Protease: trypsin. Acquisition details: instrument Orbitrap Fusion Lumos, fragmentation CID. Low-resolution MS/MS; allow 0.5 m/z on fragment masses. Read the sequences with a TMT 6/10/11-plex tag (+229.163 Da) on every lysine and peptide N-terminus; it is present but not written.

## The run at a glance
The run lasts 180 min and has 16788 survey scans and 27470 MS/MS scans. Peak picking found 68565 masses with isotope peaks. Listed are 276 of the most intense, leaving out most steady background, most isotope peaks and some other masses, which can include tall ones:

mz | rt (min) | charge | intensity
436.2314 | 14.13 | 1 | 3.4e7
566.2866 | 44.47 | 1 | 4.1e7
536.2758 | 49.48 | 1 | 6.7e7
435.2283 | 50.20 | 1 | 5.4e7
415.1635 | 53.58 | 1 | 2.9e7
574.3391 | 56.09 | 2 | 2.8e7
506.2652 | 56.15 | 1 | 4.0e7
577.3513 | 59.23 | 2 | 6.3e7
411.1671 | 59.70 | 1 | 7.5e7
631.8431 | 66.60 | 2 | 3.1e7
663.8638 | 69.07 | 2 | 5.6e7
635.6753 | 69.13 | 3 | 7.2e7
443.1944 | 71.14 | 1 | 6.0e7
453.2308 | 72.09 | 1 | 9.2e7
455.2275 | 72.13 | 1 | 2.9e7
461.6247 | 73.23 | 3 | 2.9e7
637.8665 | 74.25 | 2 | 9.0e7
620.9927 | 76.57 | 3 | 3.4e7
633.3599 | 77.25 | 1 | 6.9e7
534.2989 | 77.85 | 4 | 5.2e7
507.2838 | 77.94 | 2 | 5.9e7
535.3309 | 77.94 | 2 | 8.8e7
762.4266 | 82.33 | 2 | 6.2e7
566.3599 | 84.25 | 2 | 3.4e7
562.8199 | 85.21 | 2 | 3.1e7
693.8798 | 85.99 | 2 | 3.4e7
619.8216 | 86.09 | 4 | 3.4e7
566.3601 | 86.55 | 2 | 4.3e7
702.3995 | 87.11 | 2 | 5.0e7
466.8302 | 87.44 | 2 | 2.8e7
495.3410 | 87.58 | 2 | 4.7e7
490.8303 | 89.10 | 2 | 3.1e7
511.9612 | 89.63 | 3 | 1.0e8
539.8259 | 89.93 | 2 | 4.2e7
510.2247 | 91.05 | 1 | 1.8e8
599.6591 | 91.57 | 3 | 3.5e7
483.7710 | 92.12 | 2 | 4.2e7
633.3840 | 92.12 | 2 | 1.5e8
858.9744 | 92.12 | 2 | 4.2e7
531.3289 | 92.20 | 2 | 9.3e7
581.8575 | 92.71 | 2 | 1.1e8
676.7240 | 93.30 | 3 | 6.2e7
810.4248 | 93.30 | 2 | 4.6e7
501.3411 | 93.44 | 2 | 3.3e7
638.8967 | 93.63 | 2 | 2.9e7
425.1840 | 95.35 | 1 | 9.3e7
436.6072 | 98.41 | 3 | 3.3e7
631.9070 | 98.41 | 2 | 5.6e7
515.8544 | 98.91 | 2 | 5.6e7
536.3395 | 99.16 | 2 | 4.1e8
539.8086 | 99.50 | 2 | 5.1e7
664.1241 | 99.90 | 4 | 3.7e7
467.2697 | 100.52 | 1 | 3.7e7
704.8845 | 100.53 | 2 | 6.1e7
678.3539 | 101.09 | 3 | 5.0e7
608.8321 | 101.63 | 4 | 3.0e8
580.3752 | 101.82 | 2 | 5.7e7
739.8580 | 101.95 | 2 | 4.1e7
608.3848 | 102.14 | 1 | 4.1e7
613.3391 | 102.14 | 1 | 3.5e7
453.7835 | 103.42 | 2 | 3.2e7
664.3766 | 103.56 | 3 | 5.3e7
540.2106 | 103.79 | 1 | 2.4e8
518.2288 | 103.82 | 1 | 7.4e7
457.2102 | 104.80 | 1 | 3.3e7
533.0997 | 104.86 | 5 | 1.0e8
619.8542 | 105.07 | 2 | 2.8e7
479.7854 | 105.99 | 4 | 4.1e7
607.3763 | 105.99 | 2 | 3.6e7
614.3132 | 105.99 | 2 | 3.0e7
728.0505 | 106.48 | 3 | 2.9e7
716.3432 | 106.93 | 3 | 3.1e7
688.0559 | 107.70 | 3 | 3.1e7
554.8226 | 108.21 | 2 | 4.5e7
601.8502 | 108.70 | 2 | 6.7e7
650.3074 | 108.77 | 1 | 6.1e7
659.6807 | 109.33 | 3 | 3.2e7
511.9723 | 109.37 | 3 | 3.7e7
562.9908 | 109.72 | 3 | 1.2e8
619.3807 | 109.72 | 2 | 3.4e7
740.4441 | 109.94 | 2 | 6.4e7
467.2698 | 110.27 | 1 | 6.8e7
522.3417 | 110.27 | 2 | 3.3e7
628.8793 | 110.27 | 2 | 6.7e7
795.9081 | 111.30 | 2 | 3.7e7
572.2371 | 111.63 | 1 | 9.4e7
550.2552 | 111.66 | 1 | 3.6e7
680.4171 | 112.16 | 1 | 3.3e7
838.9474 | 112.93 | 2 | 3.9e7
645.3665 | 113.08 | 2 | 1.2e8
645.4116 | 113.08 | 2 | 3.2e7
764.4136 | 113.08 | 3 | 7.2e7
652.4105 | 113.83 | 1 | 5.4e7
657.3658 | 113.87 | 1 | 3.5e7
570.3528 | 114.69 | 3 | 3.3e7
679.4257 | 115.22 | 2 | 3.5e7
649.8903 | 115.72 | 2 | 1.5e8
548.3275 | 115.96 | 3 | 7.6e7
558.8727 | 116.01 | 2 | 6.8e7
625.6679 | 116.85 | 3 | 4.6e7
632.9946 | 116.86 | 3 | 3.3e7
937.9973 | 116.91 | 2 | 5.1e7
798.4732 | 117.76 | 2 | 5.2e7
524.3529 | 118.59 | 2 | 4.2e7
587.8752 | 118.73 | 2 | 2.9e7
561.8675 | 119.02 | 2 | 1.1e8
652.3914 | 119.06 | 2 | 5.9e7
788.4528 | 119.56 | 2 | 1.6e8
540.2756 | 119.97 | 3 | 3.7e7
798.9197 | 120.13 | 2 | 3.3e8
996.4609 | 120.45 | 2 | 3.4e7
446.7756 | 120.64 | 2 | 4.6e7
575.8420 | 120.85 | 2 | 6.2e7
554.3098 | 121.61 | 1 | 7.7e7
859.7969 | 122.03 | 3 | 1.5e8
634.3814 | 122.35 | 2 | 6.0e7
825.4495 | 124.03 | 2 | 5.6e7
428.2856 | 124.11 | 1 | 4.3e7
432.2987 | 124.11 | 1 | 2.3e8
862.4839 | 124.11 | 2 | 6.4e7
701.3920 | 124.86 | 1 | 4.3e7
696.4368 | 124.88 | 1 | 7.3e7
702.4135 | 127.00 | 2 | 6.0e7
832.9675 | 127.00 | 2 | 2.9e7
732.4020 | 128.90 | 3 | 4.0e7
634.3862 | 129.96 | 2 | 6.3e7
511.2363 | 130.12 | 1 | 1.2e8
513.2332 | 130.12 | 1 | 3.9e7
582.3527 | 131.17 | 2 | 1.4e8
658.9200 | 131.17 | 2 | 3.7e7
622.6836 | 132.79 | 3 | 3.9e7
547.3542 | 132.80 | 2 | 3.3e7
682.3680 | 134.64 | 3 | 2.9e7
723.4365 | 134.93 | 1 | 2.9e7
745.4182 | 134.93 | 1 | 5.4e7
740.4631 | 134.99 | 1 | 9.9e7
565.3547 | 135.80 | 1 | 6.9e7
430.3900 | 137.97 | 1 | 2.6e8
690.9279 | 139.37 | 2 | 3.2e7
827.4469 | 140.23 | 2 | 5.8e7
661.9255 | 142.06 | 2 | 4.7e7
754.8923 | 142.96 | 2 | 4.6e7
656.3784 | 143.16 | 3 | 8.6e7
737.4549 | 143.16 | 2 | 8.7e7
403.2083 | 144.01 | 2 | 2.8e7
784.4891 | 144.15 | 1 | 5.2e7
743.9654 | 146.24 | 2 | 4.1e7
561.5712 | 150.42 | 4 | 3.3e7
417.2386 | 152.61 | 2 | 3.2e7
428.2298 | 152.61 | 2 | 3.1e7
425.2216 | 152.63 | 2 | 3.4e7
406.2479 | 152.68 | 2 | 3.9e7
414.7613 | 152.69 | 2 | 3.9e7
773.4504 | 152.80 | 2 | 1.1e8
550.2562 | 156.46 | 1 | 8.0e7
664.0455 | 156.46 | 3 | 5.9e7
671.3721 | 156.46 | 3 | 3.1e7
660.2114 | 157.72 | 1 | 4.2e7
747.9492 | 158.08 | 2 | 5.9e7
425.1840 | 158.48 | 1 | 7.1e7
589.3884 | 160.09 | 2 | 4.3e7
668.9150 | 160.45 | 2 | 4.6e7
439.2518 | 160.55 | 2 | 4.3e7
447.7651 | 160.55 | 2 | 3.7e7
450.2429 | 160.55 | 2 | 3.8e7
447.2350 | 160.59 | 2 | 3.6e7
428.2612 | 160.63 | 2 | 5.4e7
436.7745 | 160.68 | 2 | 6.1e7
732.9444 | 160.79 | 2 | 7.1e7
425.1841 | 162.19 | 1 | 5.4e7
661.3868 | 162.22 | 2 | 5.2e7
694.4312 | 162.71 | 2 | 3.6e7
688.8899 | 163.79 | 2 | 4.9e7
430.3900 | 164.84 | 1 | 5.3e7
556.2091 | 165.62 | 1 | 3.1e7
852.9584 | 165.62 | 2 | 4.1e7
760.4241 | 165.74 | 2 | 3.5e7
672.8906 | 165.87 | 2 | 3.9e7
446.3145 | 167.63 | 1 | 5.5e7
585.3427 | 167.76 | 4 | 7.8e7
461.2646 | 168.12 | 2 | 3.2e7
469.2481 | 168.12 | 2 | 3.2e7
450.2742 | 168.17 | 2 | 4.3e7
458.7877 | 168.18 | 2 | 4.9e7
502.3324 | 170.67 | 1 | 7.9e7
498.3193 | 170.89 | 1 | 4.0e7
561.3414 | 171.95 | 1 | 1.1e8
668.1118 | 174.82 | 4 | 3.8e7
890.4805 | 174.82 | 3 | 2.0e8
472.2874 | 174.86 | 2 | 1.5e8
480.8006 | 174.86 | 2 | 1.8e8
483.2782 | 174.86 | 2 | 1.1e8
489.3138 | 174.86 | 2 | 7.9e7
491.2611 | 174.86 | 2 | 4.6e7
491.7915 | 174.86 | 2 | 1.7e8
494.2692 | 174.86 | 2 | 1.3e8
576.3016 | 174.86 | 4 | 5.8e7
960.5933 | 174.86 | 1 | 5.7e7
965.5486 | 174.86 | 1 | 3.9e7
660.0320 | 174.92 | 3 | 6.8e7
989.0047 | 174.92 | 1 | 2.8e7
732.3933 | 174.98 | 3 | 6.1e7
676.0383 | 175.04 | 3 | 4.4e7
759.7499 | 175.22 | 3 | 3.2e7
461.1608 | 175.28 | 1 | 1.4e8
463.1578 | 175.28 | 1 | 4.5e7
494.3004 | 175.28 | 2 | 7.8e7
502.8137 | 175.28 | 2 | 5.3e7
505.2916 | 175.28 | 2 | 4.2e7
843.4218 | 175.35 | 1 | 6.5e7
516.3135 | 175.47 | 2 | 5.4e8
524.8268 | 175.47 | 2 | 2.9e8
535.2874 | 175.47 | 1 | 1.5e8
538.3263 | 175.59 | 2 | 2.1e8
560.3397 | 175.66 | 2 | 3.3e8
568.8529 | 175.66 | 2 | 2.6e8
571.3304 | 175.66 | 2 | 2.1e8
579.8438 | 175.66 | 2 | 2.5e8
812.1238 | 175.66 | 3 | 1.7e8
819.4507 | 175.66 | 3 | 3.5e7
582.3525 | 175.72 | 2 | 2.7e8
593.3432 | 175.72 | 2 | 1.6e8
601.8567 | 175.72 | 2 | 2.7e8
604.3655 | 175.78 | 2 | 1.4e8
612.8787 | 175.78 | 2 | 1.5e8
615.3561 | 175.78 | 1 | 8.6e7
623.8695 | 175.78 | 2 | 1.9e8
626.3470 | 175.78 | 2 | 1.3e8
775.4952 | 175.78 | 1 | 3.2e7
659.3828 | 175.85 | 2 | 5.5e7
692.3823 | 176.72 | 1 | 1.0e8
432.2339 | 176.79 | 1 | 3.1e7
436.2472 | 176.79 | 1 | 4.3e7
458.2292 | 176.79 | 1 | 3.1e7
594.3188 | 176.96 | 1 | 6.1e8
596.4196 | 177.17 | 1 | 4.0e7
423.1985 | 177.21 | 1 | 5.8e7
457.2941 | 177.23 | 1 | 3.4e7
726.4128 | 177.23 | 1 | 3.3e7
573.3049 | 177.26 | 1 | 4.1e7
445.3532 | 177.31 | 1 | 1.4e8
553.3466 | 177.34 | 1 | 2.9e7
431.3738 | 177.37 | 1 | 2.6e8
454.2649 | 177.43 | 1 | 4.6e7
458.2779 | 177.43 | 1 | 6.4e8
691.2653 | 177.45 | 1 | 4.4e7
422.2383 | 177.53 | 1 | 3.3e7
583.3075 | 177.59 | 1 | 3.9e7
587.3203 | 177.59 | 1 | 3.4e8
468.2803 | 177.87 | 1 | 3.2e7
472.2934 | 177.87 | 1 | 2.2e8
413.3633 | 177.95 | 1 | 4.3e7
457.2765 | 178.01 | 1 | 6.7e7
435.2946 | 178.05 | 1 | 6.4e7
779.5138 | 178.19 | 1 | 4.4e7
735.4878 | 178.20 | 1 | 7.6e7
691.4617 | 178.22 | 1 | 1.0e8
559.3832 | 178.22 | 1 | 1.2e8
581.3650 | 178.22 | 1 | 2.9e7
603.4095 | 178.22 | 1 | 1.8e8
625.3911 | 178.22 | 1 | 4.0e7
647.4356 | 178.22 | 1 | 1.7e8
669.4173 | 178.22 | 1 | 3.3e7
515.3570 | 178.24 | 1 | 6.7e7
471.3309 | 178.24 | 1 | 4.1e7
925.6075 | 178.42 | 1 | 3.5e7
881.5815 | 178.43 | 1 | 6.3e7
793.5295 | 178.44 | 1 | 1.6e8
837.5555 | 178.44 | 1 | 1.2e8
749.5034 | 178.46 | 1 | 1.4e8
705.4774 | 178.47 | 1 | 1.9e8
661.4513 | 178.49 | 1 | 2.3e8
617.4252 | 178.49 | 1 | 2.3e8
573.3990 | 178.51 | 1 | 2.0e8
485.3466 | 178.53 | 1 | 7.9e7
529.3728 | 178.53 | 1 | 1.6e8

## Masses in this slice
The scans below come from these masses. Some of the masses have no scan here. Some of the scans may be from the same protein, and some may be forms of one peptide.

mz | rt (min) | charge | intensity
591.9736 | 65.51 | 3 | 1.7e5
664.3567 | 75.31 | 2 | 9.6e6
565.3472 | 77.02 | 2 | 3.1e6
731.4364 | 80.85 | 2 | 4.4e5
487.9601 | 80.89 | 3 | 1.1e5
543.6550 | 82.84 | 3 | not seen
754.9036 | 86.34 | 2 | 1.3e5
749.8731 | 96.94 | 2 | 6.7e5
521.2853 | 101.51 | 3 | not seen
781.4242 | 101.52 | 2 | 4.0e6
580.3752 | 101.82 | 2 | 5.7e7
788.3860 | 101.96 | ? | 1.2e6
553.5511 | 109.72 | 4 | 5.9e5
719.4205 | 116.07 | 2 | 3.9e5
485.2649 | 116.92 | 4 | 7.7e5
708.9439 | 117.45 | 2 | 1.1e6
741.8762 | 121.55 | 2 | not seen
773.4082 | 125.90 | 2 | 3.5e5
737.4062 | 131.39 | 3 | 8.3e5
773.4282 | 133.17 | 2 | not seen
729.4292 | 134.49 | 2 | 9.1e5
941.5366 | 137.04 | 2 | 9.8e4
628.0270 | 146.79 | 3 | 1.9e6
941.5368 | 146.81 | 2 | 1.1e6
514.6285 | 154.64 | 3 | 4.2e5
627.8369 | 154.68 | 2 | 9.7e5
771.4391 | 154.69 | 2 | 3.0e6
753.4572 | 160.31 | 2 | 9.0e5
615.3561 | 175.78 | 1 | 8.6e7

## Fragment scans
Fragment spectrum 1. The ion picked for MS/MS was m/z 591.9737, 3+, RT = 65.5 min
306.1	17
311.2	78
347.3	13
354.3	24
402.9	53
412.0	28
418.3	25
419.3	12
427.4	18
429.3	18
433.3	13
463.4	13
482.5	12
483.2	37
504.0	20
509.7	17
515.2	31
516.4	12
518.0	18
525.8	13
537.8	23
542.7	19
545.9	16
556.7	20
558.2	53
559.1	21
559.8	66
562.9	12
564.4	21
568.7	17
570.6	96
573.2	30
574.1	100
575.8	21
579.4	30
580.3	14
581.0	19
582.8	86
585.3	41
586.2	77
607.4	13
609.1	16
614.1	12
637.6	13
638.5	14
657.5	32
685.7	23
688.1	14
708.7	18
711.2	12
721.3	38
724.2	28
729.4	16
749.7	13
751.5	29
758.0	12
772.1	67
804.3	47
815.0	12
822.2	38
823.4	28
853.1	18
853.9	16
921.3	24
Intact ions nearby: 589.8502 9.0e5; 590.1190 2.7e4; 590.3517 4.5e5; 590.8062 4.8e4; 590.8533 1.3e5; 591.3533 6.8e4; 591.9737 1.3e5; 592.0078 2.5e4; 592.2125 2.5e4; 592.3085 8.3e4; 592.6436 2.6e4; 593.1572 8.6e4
What it could be:
#1 AQEYTVEQLNHGR, 0.98
Peak annotations: y7++ = 427.4, y4+ = 483.2, b7++ = 525.8, b3+ = 558.2, b3+ M+1 = 559.1, prec-H2O+++ = 586.2, b4+ = 721.3, y6+ = 724.2, b11++ = 772.1, b5-H2O+ = 804.3, b5+ = 822.2, b6+ = 921.3

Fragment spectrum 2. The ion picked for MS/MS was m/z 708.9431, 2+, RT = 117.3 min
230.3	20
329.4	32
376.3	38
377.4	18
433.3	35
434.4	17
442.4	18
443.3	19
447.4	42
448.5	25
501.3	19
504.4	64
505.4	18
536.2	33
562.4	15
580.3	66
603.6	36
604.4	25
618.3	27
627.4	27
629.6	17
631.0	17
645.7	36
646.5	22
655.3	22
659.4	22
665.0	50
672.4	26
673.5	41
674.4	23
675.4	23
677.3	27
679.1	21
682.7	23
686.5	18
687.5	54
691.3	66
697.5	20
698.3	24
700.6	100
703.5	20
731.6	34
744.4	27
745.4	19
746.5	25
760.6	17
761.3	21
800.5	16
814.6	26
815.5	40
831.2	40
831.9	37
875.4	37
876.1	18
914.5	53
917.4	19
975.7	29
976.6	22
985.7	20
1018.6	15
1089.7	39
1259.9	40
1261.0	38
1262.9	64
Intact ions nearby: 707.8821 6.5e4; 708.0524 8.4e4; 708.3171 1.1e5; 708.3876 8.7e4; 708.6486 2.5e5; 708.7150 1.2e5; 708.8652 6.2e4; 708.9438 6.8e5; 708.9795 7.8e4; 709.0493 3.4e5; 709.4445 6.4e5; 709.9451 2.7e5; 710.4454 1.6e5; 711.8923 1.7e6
What it could be:
#1 VLTEAAVAGK, 0.99
Peak annotations: b1+ = 329.4, y1+ = 376.3, y2+ = 433.3, b2+ = 442.4, y3+ = 504.4, y3+ M+1 = 505.4, y4+ = 603.6, b4+ = 672.4, b6+ = 814.6, y8+ = 975.7, y8+ M+1 = 976.6

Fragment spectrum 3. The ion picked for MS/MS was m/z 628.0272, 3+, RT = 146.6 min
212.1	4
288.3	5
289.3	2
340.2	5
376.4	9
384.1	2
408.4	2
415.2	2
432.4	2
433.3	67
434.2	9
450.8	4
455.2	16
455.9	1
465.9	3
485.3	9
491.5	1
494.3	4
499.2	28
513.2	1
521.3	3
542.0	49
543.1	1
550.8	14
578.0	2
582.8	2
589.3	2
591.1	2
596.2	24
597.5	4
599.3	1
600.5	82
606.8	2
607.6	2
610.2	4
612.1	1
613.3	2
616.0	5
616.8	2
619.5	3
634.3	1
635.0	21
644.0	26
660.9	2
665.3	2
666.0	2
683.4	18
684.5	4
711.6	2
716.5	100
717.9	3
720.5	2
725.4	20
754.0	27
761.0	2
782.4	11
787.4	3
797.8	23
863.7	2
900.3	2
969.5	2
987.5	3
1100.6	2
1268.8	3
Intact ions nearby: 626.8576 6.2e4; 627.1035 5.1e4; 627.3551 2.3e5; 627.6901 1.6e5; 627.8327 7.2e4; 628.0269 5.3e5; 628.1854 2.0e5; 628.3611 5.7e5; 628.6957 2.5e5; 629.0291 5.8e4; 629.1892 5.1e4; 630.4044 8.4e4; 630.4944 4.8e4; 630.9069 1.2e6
What it could be:
#1 GVSADQISIVSYGK, 0.99
Peak annotations: y1+ = 376.4, y2+ = 433.3, y2+ M+1 = 434.2, b7++ = 450.8, b3-H2O+ = 455.2, b8-H2O++ = 485.3, b8++ = 494.3, b9-H2O++ = 542.0, b9++ = 550.8, y3+ = 596.2, b10++ = 600.5, b11-H2O++ = 635.0, b11++ = 644.0, y4+ = 683.4, y4+ M+1 = 684.5, b12-H2O++ = 716.5, b12++ = 725.4, b13++ = 754.0, y5+ = 782.4, b6+ = 787.4, b8-H2O+ = 969.5, b8+ = 987.5, b9+ = 1100.6

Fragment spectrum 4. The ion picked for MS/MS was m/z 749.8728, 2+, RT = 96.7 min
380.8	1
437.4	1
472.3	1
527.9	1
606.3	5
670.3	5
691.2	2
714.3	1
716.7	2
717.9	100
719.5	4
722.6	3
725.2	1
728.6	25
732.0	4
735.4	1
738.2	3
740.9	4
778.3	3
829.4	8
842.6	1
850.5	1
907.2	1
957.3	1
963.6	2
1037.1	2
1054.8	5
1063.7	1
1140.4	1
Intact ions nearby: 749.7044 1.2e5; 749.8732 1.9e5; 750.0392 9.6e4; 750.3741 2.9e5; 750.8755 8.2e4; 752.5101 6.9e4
What it could be:
#1 EILEDYAGGM(ox)R, 0.90
Peak annotations: y6+ = 670.3, prec-H2O++ = 740.9, b5+ = 829.4

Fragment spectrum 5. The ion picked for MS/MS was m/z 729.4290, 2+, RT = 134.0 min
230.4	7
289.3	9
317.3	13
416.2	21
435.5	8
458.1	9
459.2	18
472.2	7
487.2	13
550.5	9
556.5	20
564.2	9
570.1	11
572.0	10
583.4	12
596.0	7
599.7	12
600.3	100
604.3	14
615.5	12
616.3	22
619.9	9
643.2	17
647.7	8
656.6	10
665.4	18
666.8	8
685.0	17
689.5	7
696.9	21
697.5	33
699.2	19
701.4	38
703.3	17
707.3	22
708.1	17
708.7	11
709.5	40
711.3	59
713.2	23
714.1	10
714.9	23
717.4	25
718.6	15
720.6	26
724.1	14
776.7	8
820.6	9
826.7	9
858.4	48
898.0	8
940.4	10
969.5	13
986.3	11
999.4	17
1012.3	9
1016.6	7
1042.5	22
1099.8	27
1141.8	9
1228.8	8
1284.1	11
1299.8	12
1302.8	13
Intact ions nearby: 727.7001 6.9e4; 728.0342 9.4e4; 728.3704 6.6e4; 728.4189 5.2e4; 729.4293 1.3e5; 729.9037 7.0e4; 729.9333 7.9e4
What it could be:
#1 SVALEEGAILAR, 0.99
Peak annotations: b2+ = 416.2, a3+ = 459.2, y4+ = 472.2, b3+ = 487.2, y6+ or b4+ = 600.3, a5+ = 701.4, b5-H2O+ = 711.3, prec-H2O++ = 720.6, y8+ = 858.4, y10+ = 1042.5

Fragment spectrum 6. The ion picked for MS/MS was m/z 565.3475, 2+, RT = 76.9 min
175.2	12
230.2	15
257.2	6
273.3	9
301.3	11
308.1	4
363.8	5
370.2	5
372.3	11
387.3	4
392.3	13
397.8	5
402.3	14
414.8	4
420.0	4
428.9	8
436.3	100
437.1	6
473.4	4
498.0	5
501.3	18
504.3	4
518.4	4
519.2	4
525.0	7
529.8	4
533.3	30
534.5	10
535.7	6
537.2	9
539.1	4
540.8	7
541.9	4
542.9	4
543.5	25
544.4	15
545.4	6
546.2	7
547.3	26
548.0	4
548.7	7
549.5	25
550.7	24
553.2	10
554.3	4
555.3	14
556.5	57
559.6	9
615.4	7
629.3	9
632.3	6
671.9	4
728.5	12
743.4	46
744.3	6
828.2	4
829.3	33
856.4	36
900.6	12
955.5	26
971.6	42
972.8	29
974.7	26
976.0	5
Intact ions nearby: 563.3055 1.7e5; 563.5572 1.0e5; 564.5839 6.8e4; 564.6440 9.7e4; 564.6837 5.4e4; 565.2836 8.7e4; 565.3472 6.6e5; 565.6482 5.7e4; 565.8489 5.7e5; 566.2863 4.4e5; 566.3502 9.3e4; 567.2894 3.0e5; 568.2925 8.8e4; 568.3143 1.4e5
What it could be:
#1 ATVNQLVR, 0.99
Peak annotations: y1+ = 175.2, y2-NH3+ = 257.2, a1+ = 273.3, b1+ = 301.3, y3-NH3+ = 370.2, y3+ = 387.3, b2+ = 402.3, a3+ = 473.4, b3+ = 501.3, prec-H2O++ = 556.5, b4+ = 615.4, y5+ = 629.3, y6+ = 728.5, b5+ = 743.4, b5+ M+1 = 744.3, y7+ = 829.3, b6+ = 856.4, b7+ = 955.5

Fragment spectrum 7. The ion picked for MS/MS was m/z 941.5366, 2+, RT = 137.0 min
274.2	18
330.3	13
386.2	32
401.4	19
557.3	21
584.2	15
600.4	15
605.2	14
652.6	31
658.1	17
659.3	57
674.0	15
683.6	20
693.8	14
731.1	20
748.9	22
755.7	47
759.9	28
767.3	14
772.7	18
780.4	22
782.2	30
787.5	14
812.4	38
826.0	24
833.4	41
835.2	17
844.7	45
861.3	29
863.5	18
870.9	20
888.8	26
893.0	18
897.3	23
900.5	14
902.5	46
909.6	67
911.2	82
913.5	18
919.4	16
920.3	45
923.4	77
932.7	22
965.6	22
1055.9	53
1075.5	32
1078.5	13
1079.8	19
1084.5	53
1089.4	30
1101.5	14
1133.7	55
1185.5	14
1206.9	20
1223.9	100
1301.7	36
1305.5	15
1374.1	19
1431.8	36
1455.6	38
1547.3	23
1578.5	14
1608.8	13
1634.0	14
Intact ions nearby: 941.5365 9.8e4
What it could be:
#1 GVSADQISIVSYGK, 0.90
Peak annotations: b2+ = 386.2, b5+ = 659.3, y12++ = 748.9, y5+ = 782.2, b6+ = 787.5, b7+ = 900.5, prec-H2O++ = 932.7, y9+ = 1223.9

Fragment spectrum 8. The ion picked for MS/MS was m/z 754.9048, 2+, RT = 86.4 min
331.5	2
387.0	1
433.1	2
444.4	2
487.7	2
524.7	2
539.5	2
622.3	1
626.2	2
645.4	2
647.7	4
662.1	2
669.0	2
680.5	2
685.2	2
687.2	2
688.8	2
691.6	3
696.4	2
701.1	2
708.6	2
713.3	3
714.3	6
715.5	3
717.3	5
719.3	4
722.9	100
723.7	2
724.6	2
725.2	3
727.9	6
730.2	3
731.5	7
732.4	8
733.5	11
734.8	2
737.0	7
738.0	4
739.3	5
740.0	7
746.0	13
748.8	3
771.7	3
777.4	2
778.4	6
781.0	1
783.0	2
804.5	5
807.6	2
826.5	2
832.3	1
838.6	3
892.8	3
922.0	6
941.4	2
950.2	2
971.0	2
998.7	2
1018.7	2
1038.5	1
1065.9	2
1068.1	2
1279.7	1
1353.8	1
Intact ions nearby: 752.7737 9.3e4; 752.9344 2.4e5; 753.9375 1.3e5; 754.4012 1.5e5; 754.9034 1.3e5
What it could be:
#1 TIAM(ox)GSSDGLRR, 0.45
Peak annotations: a5+ = 691.6, b5+ = 719.3, prec-H2O++ = 746.0, a6+ = 778.4

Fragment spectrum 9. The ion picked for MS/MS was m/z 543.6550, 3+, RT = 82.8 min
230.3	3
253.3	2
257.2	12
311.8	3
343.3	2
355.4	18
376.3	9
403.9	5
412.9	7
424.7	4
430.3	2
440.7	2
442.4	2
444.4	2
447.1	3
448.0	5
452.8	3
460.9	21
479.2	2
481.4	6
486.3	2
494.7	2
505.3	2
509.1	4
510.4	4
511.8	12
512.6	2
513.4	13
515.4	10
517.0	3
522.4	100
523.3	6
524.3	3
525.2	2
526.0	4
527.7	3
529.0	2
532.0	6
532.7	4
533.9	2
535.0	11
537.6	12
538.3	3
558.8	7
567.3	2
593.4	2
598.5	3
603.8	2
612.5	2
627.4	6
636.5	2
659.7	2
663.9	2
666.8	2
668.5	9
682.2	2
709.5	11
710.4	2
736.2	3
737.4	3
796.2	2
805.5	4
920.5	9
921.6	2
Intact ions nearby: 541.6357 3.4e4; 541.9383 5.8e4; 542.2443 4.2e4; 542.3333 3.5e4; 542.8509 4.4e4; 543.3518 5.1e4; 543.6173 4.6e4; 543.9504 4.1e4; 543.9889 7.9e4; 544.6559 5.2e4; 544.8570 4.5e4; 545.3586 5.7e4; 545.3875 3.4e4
What it could be:
#1 LVPEHDPVHK, 0.99
Peak annotations: y2++ = 257.2, b1+ = 343.3, y4++ = 355.4, y1+ = 376.3, b2+ = 442.4, b6++ = 460.9, y6++ = 481.4, y2+ = 513.4, b3-NH3+ = 522.4, b3-NH3+ M+1 = 523.3, b8++ = 558.8, y3+ = 612.5, b9++ = 627.4, b4+ = 668.5, y4+ = 709.5, y4+ M+1 = 710.4, b5+ = 805.5, b6+ = 920.5, b6+ M+1 = 921.6

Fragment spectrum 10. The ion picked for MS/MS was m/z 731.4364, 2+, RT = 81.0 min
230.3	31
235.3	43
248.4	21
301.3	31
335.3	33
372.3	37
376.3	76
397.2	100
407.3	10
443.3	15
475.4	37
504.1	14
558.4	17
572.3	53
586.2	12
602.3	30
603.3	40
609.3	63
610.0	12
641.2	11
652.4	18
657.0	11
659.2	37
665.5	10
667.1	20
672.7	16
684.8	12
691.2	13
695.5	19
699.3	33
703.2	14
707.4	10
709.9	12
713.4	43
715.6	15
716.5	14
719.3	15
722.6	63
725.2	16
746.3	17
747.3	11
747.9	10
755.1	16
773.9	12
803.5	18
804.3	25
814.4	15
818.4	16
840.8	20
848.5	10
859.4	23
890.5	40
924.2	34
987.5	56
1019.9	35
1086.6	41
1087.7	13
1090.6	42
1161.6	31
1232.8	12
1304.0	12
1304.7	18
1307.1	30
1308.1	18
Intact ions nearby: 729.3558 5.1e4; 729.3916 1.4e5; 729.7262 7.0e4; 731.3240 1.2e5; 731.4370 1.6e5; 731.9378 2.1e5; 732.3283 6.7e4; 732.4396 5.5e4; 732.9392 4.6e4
What it could be:
#1 AAAESSIQVK, 0.99
Peak annotations: b1+ = 301.3, b2+ = 372.3, y1+ = 376.3, b3+ = 443.3, y2+ = 475.4, b4+ = 572.3, y3+ = 603.3, b5-H2O+ = 641.2, b5+ = 659.2, prec-H2O++ = 722.6, b6+ = 746.3, y5+ = 803.5, b7+ = 859.4, y6+ = 890.5, b8+ = 987.5, b9+ = 1086.6, b9+ M+1 = 1087.7, y8+ = 1090.6, y9+ = 1161.6

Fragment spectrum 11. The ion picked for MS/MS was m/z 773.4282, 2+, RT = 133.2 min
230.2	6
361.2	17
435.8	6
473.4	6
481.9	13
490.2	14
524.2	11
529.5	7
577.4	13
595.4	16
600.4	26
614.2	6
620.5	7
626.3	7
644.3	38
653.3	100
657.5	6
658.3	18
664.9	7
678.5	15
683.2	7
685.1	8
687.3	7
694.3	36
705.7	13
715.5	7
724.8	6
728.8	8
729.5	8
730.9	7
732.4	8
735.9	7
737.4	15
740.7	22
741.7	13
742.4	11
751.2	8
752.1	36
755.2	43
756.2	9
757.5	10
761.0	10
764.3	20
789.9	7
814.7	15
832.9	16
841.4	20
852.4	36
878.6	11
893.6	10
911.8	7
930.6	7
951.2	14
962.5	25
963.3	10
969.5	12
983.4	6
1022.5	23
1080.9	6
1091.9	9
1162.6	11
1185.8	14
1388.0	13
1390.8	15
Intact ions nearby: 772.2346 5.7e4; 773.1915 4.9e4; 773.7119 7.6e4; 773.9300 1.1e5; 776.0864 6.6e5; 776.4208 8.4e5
What it could be:
#1 MYAVFQSGGK, 0.99
Peak annotations: b1+ = 361.2, y3-NH3+ = 473.4, y3+ = 490.2, b2+ = 524.2, y4+ = 577.4, b3+ = 595.4, y5-H2O+ = 687.3, b4+ = 694.3, prec-H2O++ = 764.3, b5+ = 841.4, y6+ = 852.4, b6+ = 969.5, y8+ = 1022.5, y9+ = 1185.8

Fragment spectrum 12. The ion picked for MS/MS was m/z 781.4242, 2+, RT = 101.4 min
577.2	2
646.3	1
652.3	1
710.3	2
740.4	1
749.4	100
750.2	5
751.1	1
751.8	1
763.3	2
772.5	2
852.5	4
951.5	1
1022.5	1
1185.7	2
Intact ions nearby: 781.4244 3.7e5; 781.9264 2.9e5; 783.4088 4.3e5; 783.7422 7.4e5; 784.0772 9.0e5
What it could be:
#1 M(ox)YAVFQSGGK, 0.90
Peak annotations: y4+ = 577.2, prec-H2O++ = 772.5, y6+ = 852.5

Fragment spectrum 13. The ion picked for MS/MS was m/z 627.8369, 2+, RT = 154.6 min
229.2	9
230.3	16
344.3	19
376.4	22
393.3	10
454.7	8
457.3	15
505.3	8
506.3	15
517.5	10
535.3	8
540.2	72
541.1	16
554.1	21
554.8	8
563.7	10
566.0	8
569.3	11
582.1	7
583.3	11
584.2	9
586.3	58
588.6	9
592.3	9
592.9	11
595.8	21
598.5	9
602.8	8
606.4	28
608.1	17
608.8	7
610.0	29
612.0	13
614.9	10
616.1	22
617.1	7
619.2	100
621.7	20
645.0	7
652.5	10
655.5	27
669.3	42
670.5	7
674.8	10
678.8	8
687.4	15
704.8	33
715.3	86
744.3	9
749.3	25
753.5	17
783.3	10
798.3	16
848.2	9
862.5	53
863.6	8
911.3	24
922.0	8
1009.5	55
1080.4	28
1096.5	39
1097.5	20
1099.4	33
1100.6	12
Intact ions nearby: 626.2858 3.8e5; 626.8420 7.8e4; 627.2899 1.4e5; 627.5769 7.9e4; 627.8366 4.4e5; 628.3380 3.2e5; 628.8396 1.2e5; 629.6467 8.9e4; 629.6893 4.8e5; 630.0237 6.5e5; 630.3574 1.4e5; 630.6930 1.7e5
What it could be:
#1 NLEEFFAR, 0.99
Peak annotations: b1+ = 344.3, y3+ = 393.3, b2+ = 457.3, y4+ = 540.2, y4+ M+1 = 541.1, b3-NH3+ = 569.3, b3+ = 586.3, prec-H2O++ = 619.2, y5+ = 669.3, b4+ = 715.3, y6+ = 798.3, b5+ = 862.5, b5+ M+1 = 863.6, y7+ = 911.3, b6+ = 1009.5, b7+ = 1080.4

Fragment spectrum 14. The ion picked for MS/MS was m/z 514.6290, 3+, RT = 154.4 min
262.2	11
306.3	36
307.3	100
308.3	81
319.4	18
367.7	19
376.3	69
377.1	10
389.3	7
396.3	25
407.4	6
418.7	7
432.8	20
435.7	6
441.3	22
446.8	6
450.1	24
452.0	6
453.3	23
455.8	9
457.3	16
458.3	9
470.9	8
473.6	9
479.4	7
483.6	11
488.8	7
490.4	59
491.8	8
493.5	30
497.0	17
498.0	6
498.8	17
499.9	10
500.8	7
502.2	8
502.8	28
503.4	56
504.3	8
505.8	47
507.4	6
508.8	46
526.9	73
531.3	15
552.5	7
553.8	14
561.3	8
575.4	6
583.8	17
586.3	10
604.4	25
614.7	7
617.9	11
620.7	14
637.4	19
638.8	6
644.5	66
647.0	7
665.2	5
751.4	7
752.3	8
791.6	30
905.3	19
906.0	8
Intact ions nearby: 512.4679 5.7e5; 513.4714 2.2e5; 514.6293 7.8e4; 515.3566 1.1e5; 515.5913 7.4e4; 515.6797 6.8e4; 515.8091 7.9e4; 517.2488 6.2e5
What it could be:
#1 SDVLFNFNK, 0.99
Peak annotations: y3++ = 319.4, y1+ = 376.3, y1+ M+1 = 377.1, b5++ = 396.3, y5++ = 450.1, b6++ = 453.3, y2+ = 490.4, a3+ = 503.4, prec-H2O+++ = 508.8, b7++ = 526.9, b3+ = 531.3, b8++ = 583.8, y3+ = 637.4, b4+ = 644.5, y4+ = 751.4, b5+ = 791.6

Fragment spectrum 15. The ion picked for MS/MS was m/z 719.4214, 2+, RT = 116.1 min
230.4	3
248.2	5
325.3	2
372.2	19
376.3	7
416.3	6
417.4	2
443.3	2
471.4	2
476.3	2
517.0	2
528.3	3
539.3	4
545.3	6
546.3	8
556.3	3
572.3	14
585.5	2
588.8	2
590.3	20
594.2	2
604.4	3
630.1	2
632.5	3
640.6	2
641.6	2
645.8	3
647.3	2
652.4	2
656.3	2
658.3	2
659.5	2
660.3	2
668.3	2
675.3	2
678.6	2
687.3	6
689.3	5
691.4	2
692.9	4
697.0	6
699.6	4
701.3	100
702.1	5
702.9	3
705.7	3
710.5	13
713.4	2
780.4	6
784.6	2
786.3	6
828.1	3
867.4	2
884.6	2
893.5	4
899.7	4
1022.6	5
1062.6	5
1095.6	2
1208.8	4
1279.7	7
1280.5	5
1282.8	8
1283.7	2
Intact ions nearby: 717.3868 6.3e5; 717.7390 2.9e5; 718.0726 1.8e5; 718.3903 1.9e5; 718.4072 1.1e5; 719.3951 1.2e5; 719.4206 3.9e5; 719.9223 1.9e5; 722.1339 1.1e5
What it could be:
#1 ADEIQIYK, 0.99
Peak annotations: y1+ = 376.3, b2+ = 416.3, b2+ M+1 = 417.4, y2+ = 539.3, b3+ = 545.3, y3+ = 652.4, b4+ = 658.3, prec-H2O++ = 710.5, y4+ = 780.4, y5+ = 893.5, y6+ = 1022.6, b7+ = 1062.6

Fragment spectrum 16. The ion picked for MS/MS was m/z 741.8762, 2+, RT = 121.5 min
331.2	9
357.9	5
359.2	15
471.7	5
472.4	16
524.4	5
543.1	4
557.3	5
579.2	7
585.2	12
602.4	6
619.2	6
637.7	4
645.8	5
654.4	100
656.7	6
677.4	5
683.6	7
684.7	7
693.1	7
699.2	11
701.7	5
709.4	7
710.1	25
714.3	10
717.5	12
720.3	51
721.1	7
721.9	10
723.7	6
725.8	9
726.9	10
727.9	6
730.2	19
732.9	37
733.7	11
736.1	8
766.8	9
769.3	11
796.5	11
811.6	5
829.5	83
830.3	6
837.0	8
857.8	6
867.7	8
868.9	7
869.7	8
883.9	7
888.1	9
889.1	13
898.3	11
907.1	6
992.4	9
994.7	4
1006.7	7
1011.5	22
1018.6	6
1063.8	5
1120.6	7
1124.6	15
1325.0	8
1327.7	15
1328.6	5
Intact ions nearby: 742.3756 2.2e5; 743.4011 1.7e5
What it could be:
#1 EILEDYAGGMR, 0.99
Peak annotations: a1+ = 331.2, b1+ = 359.2, b2+ = 472.4, a3+ = 557.3, b3+ = 585.2, y6+ = 654.4, b4+ = 714.3, prec-H2O++ = 732.9, y7+ = 769.3, b5-H2O+ = 811.6, b5+ = 829.5, b5+ M+1 = 830.3, y8+ = 898.3, b6+ = 992.4, y9+ = 1011.5, b8+ = 1120.6, y10+ = 1124.6

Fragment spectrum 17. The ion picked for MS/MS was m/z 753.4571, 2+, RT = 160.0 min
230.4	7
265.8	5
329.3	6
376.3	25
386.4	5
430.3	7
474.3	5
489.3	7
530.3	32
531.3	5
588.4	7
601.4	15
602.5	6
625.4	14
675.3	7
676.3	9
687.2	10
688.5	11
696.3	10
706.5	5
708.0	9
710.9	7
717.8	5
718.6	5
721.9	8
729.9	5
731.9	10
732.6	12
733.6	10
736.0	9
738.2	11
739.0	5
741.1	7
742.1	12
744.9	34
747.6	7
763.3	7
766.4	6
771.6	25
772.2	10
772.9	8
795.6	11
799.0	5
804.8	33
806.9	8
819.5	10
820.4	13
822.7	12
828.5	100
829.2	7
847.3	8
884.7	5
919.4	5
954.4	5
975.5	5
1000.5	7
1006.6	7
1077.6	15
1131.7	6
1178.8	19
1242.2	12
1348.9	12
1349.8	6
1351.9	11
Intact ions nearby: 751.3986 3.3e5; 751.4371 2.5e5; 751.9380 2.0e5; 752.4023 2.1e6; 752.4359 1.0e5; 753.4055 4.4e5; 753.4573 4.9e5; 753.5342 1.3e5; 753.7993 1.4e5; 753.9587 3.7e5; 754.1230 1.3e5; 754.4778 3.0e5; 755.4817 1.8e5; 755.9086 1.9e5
What it could be:
#1 VTASVGSWIK, 0.90
Peak annotations: b1+ = 329.3, y1+ = 376.3, b2+ = 430.3, y2+ = 489.3, b4+ = 588.4, y3+ = 675.3, b5+ = 687.2, prec-H2O++ = 744.9, y5+ = 819.5

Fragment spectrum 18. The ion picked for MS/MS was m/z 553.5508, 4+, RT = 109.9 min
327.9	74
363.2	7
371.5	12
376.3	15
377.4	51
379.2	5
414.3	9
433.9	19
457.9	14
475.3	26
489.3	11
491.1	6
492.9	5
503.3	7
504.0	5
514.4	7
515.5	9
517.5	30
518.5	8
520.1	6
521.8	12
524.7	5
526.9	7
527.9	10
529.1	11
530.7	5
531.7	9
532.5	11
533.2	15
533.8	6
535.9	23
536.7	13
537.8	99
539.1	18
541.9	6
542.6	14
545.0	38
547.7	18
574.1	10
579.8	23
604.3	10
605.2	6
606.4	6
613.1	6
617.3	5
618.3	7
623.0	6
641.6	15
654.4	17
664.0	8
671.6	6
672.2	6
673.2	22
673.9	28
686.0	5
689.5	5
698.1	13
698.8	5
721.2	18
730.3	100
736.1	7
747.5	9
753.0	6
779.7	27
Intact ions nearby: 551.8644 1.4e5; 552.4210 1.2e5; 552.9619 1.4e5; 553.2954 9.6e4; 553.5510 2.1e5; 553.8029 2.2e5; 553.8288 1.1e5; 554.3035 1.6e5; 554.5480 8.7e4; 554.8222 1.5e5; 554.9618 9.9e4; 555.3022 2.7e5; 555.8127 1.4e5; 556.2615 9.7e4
What it could be:
#1 SAEHVLTM(ox)LNEHEVK, 0.99
Peak annotations: b4++ = 327.9, y4++ = 371.5, y1+ = 376.3, b5++ = 377.4, b6++ = 433.9, y2+ = 475.3, a3+ = 489.3, b3+ = 517.5, b3+ M+1 = 518.5, y3+ = 604.3, y8++ = 623.0, b4+ = 654.4, b10++ = 671.6, y10++ = 730.3, b11++ = 736.1, y11++ = 779.7

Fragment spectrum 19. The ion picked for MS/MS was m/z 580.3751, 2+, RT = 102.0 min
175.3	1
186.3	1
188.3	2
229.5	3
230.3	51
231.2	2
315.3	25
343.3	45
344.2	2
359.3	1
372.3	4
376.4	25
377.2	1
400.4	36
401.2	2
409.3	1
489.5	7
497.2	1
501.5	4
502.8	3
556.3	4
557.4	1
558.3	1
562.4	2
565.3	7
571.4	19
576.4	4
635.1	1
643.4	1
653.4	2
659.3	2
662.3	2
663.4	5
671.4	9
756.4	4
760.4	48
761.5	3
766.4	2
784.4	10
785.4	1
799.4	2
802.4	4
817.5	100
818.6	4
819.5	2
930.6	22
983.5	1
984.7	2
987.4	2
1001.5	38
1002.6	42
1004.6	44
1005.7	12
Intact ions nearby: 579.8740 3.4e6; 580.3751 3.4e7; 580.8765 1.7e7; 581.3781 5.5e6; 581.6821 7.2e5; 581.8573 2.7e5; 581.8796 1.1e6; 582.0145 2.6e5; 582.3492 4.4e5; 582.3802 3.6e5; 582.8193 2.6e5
What it could be:
#1 LGPSSLK, 0.99
Peak annotations: a1+ = 315.3, b1+ = 343.3, a2+ = 372.3, y1+ = 376.4, b2+ = 400.4, b2+ M+1 = 401.2, y2+ = 489.5, a4+ = 556.3, prec-H2O++ = 571.4, y3+ = 576.4, y4+ = 663.4, b5+ = 671.4, a6+ = 756.4, y5+ = 760.4, y5+ M+1 = 761.5, b6+ = 784.4, b6+ M+1 = 785.4, y6+ = 817.5, y6+ M+1 = 818.6

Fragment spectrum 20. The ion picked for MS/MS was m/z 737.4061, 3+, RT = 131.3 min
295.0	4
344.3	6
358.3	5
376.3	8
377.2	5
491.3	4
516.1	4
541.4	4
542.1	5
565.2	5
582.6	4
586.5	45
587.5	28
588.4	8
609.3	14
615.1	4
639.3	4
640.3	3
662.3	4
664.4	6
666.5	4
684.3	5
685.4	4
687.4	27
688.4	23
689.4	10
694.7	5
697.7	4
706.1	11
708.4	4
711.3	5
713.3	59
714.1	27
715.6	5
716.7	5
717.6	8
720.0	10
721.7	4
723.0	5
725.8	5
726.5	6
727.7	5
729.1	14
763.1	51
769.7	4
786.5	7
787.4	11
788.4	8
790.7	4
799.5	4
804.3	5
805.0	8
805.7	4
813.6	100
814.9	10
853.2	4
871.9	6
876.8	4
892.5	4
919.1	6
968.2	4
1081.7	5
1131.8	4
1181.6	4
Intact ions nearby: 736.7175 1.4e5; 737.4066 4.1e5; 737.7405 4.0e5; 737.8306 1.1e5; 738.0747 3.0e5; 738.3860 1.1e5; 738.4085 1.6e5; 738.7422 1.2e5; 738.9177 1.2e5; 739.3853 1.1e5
What it could be:
#1 QPNDPGEITNEVTPIK, 0.99
Peak annotations: y1+ = 376.3, y3+ = 586.5, b4+ = 684.3, y4+ = 687.4, b11++ = 713.3, y11++ = 715.6, y5+ = 786.5, b9+ = 1181.6

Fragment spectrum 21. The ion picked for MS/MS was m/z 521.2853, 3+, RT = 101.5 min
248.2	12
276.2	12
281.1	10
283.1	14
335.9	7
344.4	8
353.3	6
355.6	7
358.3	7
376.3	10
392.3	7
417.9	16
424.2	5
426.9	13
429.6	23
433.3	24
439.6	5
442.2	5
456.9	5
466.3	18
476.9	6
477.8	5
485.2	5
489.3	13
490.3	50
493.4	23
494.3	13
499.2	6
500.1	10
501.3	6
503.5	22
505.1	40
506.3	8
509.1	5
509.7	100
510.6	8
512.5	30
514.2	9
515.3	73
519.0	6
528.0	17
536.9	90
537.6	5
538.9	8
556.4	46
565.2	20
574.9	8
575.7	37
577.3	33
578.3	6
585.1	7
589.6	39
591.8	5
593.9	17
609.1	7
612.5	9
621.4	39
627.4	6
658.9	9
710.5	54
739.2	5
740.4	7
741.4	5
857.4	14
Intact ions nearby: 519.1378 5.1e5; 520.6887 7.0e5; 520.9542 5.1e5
Compared with scan 11, the neutral mass is about 15.99 Da heavier. Recurring here: that scan's y3+ and y4+. Moved by the same mass: that scan's b4+ to 710.5, b5+ to 857.4.
What it could be:
#1 M(ox)YAVFQSGGK, 0.99
Peak annotations: y5-H2O++ = 344.4, y5++ = 353.3, y1-H2O+ = 358.3, y1+ = 376.3, y6-H2O++ = 417.9, y6++ = 426.9, b5++ = 429.6, y2+ = 433.3, y3+ = 490.3, b6++ = 493.4, prec-H2O+++ = 515.3, b7-H2O++ = 528.0, b7++ = 536.9, b8-H2O++ = 556.4, b8++ = 565.2, y4+ = 577.3, y4+ M+1 = 578.3, b4+ = 710.5, b5+ = 857.4

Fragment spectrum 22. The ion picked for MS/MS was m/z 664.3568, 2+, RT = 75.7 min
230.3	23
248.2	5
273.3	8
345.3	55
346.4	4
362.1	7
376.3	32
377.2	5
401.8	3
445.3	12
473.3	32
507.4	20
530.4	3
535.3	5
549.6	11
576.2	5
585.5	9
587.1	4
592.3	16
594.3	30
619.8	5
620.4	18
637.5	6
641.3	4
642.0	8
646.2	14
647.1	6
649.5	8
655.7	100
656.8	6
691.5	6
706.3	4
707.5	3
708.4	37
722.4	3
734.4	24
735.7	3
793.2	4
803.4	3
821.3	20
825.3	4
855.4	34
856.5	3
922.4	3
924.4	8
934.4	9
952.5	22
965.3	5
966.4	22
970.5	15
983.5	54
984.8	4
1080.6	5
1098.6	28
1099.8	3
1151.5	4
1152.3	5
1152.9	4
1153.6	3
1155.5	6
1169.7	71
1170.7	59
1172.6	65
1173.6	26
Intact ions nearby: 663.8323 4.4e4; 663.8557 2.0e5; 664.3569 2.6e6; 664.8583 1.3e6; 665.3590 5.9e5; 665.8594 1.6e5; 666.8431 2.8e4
What it could be:
#1 DQFNSMK, 0.99
Peak annotations: b1+ = 345.3, y1+ = 376.3, y1+ M+1 = 377.2, a2+ = 445.3, b2+ = 473.3, y2+ = 507.4, a3+ = 592.3, y3+ = 594.3, b3+ = 620.4, prec-H2O++ = 655.7, y4-NH3+ = 691.5, y4+ = 708.4, b4+ = 734.4, b5-H2O+ = 803.4, y5+ = 855.4, y5+ M+1 = 856.5, b6-H2O+ = 934.4, b6+ = 952.5, y6+ = 983.5

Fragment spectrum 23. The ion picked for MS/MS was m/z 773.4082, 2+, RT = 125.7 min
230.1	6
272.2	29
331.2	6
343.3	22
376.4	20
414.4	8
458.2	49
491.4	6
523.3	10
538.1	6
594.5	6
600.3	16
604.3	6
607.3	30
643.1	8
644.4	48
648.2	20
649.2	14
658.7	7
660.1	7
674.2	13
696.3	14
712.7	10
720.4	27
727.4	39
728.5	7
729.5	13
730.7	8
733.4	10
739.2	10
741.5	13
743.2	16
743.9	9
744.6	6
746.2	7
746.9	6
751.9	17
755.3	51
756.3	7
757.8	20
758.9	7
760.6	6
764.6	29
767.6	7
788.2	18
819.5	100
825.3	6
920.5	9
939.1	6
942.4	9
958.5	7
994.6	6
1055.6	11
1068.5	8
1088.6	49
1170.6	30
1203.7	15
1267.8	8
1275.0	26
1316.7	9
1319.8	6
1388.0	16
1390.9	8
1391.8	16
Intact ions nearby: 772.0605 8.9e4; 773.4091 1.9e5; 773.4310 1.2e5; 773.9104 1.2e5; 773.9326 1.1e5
What it could be:
#1 TFELVPGDGEPR, 0.99
Peak annotations: y2+ = 272.2, b1+ = 331.2, y4+ = 458.2, b3+ = 607.3, b4+ = 720.4, y7+ = 727.4, y7+ M+1 = 728.5, prec-H2O++ = 764.6, b5+ = 819.5, y10+ = 1068.5, b8+ = 1088.6

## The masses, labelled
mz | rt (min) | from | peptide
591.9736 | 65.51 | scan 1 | AQEYTVEQLNHGR
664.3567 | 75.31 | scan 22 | DQFNSMK
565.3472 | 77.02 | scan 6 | ATVNQLVR
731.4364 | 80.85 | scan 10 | AAAESSIQVK
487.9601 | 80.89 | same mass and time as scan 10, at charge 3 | AAAESSIQVK
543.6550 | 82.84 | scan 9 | LVPEHDPVHK
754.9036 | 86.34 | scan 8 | TIAM(ox)GSSDGLRR (only a guess)
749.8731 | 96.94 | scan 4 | EILEDYAGGM(ox)R
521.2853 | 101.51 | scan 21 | M(ox)YAVFQSGGK
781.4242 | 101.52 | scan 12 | M(ox)YAVFQSGGK
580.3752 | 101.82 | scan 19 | LGPSSLK
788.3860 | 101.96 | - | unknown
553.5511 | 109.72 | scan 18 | SAEHVLTM(ox)LNEHEVK
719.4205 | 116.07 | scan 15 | ADEIQIYK
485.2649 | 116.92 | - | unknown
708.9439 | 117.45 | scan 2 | VLTEAAVAGK
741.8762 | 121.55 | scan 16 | EILEDYAGGMR
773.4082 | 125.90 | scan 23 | TFELVPGDGEPR
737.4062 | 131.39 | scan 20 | QPNDPGEITNEVTPIK
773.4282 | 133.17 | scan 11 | MYAVFQSGGK
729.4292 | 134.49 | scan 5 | SVALEEGAILAR
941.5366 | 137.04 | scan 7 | GVSADQISIVSYGK
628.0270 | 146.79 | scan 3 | GVSADQISIVSYGK
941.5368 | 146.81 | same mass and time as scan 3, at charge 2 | GVSADQISIVSYGK
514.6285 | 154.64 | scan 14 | SDVLFNFNK
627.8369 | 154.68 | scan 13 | NLEEFFAR
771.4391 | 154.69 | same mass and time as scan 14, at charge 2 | SDVLFNFNK
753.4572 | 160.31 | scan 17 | VTASVGSWIK
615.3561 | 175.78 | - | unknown